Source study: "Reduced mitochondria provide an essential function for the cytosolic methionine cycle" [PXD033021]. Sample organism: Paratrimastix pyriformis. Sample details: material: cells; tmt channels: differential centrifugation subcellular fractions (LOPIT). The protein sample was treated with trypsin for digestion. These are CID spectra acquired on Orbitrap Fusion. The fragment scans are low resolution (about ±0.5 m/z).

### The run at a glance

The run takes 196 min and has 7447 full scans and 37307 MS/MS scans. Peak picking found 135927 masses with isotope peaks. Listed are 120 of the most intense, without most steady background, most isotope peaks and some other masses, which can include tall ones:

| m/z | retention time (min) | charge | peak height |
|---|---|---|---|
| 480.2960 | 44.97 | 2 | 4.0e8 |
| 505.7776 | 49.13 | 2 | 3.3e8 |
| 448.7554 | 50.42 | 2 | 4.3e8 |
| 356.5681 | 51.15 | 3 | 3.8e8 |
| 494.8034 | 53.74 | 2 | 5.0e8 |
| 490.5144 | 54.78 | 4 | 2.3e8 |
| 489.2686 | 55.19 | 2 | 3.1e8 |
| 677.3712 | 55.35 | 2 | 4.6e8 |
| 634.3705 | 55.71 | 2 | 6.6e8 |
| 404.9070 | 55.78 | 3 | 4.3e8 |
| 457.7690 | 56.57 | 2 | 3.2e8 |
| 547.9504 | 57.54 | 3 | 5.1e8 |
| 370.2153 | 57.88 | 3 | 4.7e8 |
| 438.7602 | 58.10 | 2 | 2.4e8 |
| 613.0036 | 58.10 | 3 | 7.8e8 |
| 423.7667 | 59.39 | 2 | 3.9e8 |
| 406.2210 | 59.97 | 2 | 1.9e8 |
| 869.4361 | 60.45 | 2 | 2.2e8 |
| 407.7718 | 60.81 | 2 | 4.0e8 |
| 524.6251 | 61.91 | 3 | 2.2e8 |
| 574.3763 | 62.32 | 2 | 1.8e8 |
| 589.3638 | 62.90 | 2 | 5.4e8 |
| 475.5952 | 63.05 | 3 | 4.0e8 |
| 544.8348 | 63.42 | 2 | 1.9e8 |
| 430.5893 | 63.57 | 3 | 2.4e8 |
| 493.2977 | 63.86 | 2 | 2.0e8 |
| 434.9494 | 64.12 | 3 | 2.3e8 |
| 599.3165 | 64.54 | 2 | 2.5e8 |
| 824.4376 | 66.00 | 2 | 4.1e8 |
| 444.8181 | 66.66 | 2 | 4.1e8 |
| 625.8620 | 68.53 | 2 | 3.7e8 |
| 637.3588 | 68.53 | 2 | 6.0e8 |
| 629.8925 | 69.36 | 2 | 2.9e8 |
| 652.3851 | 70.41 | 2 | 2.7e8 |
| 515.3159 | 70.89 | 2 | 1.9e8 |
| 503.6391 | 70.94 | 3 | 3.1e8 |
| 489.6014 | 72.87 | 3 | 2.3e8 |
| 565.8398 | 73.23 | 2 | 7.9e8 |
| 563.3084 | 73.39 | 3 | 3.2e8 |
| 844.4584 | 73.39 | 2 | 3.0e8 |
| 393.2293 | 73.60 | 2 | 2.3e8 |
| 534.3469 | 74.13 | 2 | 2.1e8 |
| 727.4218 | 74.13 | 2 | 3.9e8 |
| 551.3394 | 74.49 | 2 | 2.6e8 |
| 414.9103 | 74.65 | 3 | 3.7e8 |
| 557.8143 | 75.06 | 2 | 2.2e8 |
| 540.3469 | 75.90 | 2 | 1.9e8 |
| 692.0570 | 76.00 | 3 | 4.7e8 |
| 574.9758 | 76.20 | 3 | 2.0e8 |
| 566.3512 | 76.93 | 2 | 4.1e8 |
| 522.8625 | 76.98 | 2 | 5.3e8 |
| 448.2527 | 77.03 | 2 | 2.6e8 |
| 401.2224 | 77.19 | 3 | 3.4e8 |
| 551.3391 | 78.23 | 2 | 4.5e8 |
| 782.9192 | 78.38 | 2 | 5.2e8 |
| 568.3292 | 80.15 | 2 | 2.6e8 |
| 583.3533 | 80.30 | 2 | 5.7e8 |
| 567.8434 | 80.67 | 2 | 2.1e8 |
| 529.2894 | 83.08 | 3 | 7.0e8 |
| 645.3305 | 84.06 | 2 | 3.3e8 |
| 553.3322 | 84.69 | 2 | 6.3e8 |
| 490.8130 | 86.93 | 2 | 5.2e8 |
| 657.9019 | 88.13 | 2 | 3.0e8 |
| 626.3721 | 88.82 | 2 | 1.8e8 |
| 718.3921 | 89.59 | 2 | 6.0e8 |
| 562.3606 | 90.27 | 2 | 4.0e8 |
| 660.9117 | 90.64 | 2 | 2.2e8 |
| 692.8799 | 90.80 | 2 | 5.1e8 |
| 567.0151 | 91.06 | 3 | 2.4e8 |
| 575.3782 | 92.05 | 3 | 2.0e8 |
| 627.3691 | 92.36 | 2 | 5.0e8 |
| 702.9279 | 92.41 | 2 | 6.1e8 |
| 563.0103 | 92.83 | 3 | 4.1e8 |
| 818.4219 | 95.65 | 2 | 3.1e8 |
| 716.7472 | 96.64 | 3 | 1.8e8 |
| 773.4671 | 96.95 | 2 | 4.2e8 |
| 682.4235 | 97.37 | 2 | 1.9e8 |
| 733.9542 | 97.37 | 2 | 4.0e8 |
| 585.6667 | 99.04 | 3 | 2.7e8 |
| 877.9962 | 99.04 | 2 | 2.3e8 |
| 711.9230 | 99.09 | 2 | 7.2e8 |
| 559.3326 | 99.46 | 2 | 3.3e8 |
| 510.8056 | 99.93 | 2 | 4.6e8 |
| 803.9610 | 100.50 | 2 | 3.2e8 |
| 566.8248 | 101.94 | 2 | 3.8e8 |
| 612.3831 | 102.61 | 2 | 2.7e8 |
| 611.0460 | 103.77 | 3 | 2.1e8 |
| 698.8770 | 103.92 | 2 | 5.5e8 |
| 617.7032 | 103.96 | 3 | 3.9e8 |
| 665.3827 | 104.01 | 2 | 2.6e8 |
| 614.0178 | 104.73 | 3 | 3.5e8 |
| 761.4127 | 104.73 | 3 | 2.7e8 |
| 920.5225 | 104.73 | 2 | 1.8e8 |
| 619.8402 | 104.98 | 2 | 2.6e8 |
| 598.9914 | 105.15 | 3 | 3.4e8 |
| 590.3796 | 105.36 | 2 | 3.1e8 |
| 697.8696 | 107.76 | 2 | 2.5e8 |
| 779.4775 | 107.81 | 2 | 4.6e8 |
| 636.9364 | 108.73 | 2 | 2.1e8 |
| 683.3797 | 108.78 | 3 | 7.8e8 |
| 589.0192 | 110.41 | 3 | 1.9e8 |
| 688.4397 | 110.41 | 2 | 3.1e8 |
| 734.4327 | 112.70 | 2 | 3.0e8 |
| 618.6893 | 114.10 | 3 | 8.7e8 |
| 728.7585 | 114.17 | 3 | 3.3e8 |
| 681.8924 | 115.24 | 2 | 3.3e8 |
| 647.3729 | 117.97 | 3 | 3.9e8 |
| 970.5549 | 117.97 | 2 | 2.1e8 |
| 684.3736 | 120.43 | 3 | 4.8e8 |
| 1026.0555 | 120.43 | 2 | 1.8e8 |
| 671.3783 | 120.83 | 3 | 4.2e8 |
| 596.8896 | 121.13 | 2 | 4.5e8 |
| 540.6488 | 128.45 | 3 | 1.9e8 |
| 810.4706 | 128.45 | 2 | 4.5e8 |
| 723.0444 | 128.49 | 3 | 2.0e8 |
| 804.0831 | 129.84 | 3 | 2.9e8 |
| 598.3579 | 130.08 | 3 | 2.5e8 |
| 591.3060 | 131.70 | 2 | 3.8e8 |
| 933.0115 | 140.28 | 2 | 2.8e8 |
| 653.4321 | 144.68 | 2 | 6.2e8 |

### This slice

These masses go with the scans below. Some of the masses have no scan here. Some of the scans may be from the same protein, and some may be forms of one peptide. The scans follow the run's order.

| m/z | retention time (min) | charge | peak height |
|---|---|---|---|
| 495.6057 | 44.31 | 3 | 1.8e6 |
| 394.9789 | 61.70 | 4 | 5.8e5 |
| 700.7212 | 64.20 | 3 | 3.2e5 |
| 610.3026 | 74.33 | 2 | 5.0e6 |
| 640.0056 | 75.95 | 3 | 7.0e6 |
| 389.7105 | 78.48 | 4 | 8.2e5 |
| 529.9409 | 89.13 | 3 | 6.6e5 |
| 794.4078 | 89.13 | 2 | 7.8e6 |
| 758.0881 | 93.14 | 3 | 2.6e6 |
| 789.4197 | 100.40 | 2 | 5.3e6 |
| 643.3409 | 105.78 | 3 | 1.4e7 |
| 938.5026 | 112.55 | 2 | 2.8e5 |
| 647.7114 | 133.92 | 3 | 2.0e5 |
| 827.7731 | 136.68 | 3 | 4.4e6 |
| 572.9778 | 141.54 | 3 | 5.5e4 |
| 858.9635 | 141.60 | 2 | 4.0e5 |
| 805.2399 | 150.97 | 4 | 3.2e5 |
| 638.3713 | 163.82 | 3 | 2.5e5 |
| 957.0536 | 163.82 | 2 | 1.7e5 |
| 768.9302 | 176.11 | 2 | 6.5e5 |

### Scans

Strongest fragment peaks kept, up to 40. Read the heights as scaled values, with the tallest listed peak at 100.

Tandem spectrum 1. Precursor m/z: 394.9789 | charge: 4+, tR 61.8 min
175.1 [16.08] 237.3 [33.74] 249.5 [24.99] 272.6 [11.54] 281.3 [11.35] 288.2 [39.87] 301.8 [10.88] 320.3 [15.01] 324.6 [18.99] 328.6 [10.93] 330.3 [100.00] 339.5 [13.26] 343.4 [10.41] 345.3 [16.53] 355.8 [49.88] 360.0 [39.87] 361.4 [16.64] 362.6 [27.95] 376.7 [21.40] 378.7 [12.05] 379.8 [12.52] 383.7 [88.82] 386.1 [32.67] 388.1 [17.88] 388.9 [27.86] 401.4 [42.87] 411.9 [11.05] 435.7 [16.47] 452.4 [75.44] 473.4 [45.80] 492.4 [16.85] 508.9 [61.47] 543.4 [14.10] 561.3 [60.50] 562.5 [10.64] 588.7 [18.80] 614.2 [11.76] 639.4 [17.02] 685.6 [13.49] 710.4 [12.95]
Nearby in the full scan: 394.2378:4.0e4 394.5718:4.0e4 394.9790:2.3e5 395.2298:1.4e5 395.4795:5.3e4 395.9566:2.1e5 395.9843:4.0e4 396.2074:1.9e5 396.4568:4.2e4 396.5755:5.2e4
Annotation: 175.1 y1, 288.2 y2, 401.4 y3, 561.3 y4, 281.3 y4^2, 343.4 b1, 388.1 b5^2, 452.4 b6^2, 508.9 b7^2, 588.7 b8^2, 543.4 y4-H2O, 473.4 a3, 562.5 y4 13C
Matches:
1. [TMT6plex]-LTGHHQIC[Carbamidomethyl]LLR - fairly confident

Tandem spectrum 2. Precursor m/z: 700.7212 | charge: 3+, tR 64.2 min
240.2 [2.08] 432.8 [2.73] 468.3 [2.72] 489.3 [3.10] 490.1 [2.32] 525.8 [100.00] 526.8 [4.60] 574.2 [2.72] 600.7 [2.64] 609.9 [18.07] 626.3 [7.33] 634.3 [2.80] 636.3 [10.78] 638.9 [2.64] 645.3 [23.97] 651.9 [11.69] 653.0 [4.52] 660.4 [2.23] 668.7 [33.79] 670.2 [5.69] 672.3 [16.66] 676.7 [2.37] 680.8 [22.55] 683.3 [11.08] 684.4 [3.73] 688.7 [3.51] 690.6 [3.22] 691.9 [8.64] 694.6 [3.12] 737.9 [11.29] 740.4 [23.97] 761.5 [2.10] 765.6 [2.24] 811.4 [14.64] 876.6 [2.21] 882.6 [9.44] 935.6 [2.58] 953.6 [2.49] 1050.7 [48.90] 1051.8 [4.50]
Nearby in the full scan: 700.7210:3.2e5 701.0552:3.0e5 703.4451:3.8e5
Annotation: 626.3 y6, 683.3 y7, 740.4 y8, 811.4 y9, 882.6 y10, 953.6 y11, 935.6 b8, 737.9 b15^2, 636.3 b12-H2O^2, 525.8 y12^2 or b9^2, 609.9 b11^2 or y14-H2O^2, 645.3 b12^2 or y15-H2O^2, 672.3 b13-NH3^2 or b13-H2O^2, 680.8 b13^2 or y16-H2O^2, 1050.7 b9 or y12, 684.4 y7 13C
Matches:
1. [TMT6plex]-RPAAPAAADPAAAGGPPGSLR - fairly confident

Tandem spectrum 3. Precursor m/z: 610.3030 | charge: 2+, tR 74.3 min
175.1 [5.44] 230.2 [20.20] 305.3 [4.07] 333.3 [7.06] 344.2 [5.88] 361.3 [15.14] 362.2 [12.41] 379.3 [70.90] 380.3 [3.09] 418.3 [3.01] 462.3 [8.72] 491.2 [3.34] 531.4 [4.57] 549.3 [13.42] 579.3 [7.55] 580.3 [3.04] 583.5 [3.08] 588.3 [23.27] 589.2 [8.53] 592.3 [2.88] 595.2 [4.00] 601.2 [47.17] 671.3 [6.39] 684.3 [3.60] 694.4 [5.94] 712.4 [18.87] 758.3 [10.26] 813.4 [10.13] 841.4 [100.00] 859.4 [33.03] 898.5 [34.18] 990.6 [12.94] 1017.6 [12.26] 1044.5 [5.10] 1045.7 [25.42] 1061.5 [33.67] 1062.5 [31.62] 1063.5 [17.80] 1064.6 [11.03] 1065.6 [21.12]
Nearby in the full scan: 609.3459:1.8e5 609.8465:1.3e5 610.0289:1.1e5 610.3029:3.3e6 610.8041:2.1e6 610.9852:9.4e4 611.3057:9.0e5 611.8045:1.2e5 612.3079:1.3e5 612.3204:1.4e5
Annotation: 175.1 y1, 379.3 y3, 671.3 y5, 758.3 y6, 859.4 y7, 361.3 b1, 462.3 b2, 549.3 b3, 712.4 b4, 841.4 b5, 898.5 b6, 1045.7 b7, 305.3 y2-NH3, 491.2 y4-NH3, 531.4 b3-H2O, 694.4 b4-H2O, 333.3 a1, 684.3 a4, 813.4 a5, 601.2 precursor-H2O^2, 380.3 y3 13C
Matches:
1. [TMT6plex]-MTSYEGFR - confident

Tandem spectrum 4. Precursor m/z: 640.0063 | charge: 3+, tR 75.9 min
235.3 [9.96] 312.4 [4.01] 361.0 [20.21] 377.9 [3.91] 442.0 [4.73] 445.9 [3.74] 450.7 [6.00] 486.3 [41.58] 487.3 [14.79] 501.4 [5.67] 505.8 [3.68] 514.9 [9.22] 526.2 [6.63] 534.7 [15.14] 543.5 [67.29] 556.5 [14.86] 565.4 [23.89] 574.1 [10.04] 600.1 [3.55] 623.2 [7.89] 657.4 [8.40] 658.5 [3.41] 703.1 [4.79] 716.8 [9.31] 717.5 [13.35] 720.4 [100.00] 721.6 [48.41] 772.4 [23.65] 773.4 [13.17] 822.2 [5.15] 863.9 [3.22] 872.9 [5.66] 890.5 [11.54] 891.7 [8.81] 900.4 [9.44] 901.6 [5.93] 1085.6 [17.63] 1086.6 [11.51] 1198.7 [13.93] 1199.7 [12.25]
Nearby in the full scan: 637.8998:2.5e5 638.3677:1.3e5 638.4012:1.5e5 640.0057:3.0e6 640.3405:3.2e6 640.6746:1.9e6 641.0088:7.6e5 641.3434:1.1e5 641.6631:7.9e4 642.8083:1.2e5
Annotation: 486.3 y4, 312.4 y5^2, 720.4 y6, 361.0 y6^2, 890.5 y8, 445.9 y8^2, 574.1 y10^2, 556.5 b2, 657.4 b3, 772.4 b4, 900.4 b5, 450.7 b5^2, 514.9 b6^2, 1085.6 b7, 543.5 b7^2, 1198.7 b8, 600.1 b8^2, 716.8 b10^2, 822.2 b12^2, 872.9 b13^2, 487.3 y4 13C, 658.5 b3 13C, 721.6 y6 13C, 773.4 b4 13C, 901.6 b5 13C, 1086.6 b7 13C, 1199.7 b8 13C
Matches:
1. [TMT6plex]-YYTDQQGLPHPITR - confident

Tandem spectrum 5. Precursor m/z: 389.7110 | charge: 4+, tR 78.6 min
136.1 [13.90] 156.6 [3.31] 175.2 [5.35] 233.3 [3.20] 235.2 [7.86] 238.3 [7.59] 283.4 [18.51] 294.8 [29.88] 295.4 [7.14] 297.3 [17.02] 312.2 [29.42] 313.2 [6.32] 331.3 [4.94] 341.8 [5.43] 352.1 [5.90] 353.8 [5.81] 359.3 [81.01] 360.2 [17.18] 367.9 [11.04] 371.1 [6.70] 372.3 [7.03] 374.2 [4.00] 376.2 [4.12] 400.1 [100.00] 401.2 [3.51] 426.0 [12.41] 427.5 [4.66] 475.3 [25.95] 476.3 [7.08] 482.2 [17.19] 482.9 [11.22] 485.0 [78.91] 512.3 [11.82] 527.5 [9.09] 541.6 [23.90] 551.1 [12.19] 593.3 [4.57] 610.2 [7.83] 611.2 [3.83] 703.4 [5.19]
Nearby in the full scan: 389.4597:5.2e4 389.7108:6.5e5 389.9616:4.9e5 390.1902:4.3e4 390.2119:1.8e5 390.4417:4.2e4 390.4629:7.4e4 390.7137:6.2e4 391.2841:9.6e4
Annotation: 175.2 y1, 312.2 y2, 475.3 y3, 238.3 y3^2, 294.8 y4^2, 703.4 y5, 352.1 y5^2, 426.0 y6^2, 482.2 y7^2, 551.1 y8^2, 367.9 y8^3, 400.1 y9^3, 359.3 b1, 593.3 b3, 297.3 b3^2, 353.8 b4^2, 427.5 b5^2, 485.0 b6^2, 541.6 b7^2, 331.3 a1, 136.1 Imm-Y, 360.2 b1 13C, 476.3 y3 13C
Matches:
1. [TMT6plex]-EPHLFDIYHR - confident

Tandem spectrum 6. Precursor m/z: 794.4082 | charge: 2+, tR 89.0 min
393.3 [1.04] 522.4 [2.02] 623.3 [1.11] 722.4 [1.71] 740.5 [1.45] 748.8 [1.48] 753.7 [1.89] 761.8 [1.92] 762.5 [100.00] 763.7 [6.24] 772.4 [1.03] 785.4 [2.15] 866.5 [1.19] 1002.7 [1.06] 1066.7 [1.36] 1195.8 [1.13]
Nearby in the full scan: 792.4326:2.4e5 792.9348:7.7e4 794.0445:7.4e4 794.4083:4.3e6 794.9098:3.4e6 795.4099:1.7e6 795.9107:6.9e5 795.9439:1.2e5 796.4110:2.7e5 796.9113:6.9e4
Annotation: 522.4 b2, 785.4 precursor-H2O^2
Matches:
1. [TMT6plex]-YETVTLC[Carbamidomethyl]GM[Oxidation]IR - fairly confident

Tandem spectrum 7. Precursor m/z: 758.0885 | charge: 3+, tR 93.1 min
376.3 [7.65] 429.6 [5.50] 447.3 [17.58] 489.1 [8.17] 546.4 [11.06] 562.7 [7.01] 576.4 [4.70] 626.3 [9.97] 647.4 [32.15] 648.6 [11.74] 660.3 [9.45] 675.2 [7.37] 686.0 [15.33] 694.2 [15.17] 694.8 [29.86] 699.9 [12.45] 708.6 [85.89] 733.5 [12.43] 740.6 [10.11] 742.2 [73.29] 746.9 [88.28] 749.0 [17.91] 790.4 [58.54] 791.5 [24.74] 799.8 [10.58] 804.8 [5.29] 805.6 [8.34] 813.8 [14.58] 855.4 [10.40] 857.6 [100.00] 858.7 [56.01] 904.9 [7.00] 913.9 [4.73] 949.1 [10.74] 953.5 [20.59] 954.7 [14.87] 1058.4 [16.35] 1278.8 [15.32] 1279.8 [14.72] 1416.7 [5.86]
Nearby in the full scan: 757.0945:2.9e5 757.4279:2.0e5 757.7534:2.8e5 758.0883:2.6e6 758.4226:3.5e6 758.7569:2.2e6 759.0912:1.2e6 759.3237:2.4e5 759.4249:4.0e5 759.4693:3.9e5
Annotation: 376.3 y1, 447.3 y2, 546.4 y3, 647.4 y4, 857.6 y6, 429.6 y6^2, 660.3 y11^2, 742.2 y12^2, 799.8 y13^2, 576.4 b3, 675.2 b4, 790.4 b5, 953.5 b6, 708.6 b11^2, 813.8 b13^2, 913.9 b15^2, 855.4 b14-NH3^2 or b14-H2O^2, 791.5 b5 13C, 858.7 y6 13C, 954.7 b6 13C
Matches:
1. [TMT6plex]-FQAVDYPNGGHPITVAK[TMT6plex] - confident

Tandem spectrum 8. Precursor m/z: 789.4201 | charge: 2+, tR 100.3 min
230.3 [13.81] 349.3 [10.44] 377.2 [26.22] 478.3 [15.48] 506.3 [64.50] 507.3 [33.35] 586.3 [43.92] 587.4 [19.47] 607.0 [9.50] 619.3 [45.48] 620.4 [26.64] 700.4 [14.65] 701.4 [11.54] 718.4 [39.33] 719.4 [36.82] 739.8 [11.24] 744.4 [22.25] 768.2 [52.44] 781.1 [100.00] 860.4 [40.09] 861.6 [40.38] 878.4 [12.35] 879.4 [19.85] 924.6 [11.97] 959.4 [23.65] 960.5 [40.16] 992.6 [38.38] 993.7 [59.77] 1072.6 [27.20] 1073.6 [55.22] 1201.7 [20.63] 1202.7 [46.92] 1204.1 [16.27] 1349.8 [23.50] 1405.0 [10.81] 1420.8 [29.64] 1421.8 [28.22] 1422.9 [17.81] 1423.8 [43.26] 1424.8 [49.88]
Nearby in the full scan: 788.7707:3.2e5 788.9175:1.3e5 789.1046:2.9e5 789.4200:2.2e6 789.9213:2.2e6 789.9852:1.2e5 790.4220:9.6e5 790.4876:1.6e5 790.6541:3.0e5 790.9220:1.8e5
Annotation: 586.3 y6, 700.4 y7, 860.4 y8, 959.4 y9, 1072.6 y10, 1201.7 y11, 377.2 b1, 506.3 b2, 619.3 b3, 718.4 b4, 878.4 b5, 992.6 b6, 349.3 a1, 478.3 a2, 587.4 y6 13C
Matches:
1. [TMT6plex]-FELVC[Carbamidomethyl]NPGTVGR - confident

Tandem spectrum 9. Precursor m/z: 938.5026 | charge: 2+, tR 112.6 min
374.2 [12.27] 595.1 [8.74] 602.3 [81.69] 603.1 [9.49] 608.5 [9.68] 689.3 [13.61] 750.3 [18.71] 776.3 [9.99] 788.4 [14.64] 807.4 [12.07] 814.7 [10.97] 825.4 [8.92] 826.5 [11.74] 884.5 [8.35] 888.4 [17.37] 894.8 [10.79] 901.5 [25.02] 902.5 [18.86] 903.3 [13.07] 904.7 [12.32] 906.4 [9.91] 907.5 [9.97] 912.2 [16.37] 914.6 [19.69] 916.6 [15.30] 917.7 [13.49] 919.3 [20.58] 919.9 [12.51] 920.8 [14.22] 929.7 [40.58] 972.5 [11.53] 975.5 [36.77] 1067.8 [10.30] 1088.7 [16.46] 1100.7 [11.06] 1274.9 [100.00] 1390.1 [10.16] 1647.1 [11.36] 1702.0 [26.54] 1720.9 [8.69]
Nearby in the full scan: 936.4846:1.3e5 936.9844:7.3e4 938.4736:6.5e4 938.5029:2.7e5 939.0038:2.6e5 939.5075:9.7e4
Annotation: 776.3 y7, 975.5 y9, 1088.7 y10, 374.2 b2, 602.3 b4, 788.4 b6, 901.5 b7, 972.5 b8, 1100.7 b9, 1702.0 b15, 884.5 b7-NH3, 689.3 y6 or b5, 929.7 precursor-H2O^2, 603.1 b4 13C
Matches:
1. [TMT6plex]-SGLDSVLAQSTANLDR - confident

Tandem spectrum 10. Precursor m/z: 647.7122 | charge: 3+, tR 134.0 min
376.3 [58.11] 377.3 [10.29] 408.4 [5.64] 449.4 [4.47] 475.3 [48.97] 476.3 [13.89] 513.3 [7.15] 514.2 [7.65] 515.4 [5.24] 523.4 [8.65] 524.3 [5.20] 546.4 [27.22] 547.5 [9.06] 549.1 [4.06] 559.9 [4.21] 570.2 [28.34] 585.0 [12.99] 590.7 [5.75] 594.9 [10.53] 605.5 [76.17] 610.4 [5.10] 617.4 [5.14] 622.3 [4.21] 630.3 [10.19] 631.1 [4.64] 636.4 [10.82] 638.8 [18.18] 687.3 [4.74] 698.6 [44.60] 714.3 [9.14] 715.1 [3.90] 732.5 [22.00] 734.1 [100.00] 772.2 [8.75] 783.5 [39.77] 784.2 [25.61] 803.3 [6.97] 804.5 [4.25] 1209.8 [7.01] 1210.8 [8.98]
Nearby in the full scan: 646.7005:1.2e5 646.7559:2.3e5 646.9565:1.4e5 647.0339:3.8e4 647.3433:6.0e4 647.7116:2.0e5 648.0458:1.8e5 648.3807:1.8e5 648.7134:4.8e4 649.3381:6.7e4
Annotation: 376.3 y1, 475.3 y2, 546.4 y3, 732.5 y4, 610.4 b4, 449.4 b7^2, 513.3 b8^2, 570.2 b9^2, 1209.8 b10, 605.5 b10^2, 698.6 b11^2, 734.1 b12^2, 783.5 b13^2, 408.4 b2-H2O, 377.3 y1 13C, 476.3 y2 13C, 547.5 y3 13C
Matches:
1. [TMT6plex]-VPALDN[Deamidated]GQLAWAVK[TMT6plex] - leaning
2. [TMT6plex]-VPALDNGQ[Deamidated]LAWAVK[TMT6plex] - doubtful

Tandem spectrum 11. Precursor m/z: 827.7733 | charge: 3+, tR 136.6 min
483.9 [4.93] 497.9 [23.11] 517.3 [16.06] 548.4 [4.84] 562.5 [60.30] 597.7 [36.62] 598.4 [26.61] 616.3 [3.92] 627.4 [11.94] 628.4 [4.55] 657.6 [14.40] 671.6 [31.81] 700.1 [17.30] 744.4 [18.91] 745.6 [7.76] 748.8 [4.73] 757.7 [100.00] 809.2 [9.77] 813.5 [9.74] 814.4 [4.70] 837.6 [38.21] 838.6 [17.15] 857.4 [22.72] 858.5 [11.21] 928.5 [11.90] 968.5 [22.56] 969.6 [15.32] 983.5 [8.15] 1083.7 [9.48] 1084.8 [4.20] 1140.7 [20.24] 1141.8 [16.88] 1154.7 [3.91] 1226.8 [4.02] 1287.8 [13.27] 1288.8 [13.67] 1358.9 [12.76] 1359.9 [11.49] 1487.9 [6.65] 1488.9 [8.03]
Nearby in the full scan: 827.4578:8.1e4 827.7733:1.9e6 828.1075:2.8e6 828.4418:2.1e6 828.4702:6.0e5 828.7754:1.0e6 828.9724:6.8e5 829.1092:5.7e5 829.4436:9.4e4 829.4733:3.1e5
Annotation: 627.4 y5, 837.6 y7, 968.5 y8, 1083.7 y9, 1140.7 y10, 1287.8 y11, 1358.9 y12, 1487.9 y13, 983.5 y17^2, 517.3 b3, 616.3 b4, 857.4 b6, 497.9 b7^2, 562.5 b8^2, 597.7 b9^2, 671.6 b10^2, 700.1 b11^2, 757.7 b12^2, 744.4 b5 or y13^2, 628.4 y5 13C, 838.6 y7 13C, 858.5 b6 13C, 969.6 y8 13C, 1084.8 y9 13C, 1141.8 y10 13C, 1359.9 y12 13C
Matches:
1. [TMT6plex]-ATDVQIHEAFGDMPLPEILR - confident

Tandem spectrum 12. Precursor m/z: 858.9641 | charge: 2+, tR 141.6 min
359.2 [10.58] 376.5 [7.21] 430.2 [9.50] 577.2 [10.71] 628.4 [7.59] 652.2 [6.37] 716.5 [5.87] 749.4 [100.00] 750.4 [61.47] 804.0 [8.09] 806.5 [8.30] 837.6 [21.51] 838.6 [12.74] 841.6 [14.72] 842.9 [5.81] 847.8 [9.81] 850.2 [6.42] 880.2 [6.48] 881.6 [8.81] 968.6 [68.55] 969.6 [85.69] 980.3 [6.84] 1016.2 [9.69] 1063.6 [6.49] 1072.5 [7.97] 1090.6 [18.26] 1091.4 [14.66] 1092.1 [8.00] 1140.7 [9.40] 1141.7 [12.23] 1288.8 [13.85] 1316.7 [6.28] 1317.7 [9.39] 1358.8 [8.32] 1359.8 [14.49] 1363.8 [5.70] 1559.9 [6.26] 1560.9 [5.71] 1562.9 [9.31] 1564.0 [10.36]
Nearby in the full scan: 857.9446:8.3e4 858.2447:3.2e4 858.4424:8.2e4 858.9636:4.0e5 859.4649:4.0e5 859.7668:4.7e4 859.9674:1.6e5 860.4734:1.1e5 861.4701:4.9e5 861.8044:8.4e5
Relative to scan 11, this peptide measures about 764.38 Da lighter. Recurring here: that scan's y7, y8, y10 and y12.
Annotation: 837.6 y7, 968.6 y8, 1140.7 y10, 1358.8 y12, 359.2 b1, 430.2 b2, 577.2 b3, 749.4 b5, 1090.6 b8, 1316.7 b10, 1072.5 b8-H2O, 850.2 precursor-H2O^2, 750.4 b5 13C, 838.6 y7 13C, 1091.4 b8 13C
Matches:
1. [TMT6plex]-EAFGDMPLPEILR - confident

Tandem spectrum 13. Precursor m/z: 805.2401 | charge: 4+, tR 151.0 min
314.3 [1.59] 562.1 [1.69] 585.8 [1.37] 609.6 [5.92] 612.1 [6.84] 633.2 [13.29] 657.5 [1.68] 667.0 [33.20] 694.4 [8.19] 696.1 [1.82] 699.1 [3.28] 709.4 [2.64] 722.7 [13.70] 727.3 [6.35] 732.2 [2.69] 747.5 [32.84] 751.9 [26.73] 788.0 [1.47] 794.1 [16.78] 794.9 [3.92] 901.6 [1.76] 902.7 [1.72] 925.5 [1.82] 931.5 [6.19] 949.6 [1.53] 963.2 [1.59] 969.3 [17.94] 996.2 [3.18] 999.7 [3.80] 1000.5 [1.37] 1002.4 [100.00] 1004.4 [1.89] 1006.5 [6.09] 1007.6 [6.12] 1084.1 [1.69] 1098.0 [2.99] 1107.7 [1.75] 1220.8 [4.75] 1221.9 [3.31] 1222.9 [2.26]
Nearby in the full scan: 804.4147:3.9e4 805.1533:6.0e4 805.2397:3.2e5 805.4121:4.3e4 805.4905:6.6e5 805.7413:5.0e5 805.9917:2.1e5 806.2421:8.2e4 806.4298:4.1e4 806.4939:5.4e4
Annotation: -
Matches: none found

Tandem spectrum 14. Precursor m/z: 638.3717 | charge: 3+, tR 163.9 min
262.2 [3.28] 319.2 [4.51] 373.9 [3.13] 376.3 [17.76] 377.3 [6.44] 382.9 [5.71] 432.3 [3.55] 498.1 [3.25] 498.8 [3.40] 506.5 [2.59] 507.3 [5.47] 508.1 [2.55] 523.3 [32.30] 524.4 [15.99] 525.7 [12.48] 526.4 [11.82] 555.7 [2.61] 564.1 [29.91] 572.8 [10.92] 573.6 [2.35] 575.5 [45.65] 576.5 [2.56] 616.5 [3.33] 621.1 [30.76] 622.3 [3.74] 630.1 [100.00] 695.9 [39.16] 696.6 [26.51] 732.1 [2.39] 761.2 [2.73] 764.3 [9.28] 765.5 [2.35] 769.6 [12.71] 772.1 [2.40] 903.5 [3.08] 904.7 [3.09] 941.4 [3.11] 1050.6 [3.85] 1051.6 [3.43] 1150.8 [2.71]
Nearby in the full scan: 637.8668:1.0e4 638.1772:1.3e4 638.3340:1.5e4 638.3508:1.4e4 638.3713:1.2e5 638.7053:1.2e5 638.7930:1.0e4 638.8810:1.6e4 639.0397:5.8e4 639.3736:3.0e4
Annotation: 376.3 y1, 523.3 y2, 262.2 y2^2, 764.3 y4, 382.9 y4^2, 432.3 y5^2, 903.5 b6, 1050.6 b7, 525.7 b7^2, 575.5 b8^2, 695.9 b10^2, 769.6 b11^2, 377.3 y1 13C, 765.5 y4 13C
Matches:
1. [TMT6plex]-ITNVDMFVQLFK[TMT6plex] - fairly confident

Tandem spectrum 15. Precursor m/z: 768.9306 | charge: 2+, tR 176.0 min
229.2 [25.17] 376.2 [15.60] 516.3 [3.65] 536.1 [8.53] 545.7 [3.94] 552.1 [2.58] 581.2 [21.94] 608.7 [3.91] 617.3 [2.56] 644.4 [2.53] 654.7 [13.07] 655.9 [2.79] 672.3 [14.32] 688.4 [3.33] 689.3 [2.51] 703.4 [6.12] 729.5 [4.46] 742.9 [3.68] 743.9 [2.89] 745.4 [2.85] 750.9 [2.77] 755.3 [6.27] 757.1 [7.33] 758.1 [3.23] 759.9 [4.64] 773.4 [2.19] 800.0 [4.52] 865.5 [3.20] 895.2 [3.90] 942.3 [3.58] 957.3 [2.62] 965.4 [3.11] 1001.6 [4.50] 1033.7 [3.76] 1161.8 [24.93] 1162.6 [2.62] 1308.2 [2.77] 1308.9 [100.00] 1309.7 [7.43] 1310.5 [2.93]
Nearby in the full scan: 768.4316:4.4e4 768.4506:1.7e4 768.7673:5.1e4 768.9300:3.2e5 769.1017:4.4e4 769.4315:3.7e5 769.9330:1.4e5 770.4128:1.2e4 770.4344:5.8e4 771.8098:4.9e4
Annotation: 229.2 y2, 376.2 y3, 865.5 y8, 672.3 b4, 773.4 b5, 1033.7 b7, 1161.8 b9, 1308.9 b10, 654.7 b4-H2O, 644.4 a4, 759.9 precursor-H2O^2, 655.9 b4-H2O 13C, 1309.7 b10 13C
Matches:
1. [TMT6plex]-TDLLTPYGAFPL - fairly confident

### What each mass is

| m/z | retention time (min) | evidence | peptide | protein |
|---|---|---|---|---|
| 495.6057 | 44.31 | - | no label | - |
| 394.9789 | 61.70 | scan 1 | [TMT6plex]-LTGHHQIC[Carbamidomethyl]LLR | rRNA metabolism protein (A0ABQ8UPC4) |
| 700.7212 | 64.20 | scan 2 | [TMT6plex]-RPAAPAAADPAAAGGPPGSLR | GPI anchored protein (A0ABQ8UQH4) |
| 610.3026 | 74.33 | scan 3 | [TMT6plex]-MTSYEGFR | GPI anchored protein (A0ABQ8UQH4) |
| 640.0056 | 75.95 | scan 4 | [TMT6plex]-YYTDQQGLPHPITR | rRNA metabolism protein (A0ABQ8UPC4) |
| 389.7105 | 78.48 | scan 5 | [TMT6plex]-EPHLFDIYHR | Ribosomal RNA-processing protein 8 (A0ABQ8UG42) |
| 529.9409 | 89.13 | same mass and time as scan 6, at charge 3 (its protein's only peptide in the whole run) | [TMT6plex]-YETVTLC[Carbamidomethyl]GM[Oxidation]IR | 40S ribosomal protein S21 (A0ABQ8UJA5) (rests on one peptide) |
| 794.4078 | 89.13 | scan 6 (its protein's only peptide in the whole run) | [TMT6plex]-YETVTLC[Carbamidomethyl]GM[Oxidation]IR | 40S ribosomal protein S21 (A0ABQ8UJA5) (rests on one peptide) |
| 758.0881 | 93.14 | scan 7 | [TMT6plex]-FQAVDYPNGGHPITVAK[TMT6plex] | GPI anchored protein (A0ABQ8UQH4) |
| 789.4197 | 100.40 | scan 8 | [TMT6plex]-FELVC[Carbamidomethyl]NPGTVGR | rRNA metabolism protein (A0ABQ8UPC4) |
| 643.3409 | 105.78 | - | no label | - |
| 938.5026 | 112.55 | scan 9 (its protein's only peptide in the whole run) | [TMT6plex]-SGLDSVLAQSTANLDR | Uncharacterized protein (A0ABQ8UTE6) (rests on one peptide) |
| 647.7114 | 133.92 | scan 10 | [TMT6plex]-VPALDN[Deamidated]GQLAWAVK[TMT6plex] (site uncertain) | GPI anchored protein (A0ABQ8UQH4) |
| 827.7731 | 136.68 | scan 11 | [TMT6plex]-ATDVQIHEAFGDMPLPEILR | rRNA metabolism protein (A0ABQ8UPC4) |
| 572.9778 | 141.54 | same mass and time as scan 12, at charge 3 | [TMT6plex]-EAFGDMPLPEILR | rRNA metabolism protein (A0ABQ8UPC4) |
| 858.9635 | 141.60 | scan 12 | [TMT6plex]-EAFGDMPLPEILR | rRNA metabolism protein (A0ABQ8UPC4) |
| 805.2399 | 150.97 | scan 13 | no label | - |
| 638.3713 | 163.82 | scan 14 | [TMT6plex]-ITNVDMFVQLFK[TMT6plex] | Ribosomal RNA-processing protein 8 (A0ABQ8UG42) |
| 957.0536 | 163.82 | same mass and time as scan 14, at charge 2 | [TMT6plex]-ITNVDMFVQLFK[TMT6plex] | Ribosomal RNA-processing protein 8 (A0ABQ8UG42) |
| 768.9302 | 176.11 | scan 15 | [TMT6plex]-TDLLTPYGAFPL | GPI anchored protein (A0ABQ8UQH4) |

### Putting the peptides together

- Scans 1, 4, 8, 11 and 12: 5 peptides of rRNA metabolism protein (PAPYR_4666, A0ABQ8UPC4). These scans cover residues 40-50, 56-67, 94-113 and 146-159 of its 1019 residues.
- Scans 2, 3, 7, 10 and 15: 5 peptides of GPI anchored protein (PAPYR_1979, A0ABQ8UQH4). These scans cover residues 155-162, 192-205, 320-336, 415-426 and 2266-2286 of its 2619 residues.
- Scans 5 and 14: 2 peptides of Ribosomal RNA-processing protein 8 (PAPYR_6033, A0ABQ8UG42). These scans cover residues 133-142 and 257-268 of its 331 residues.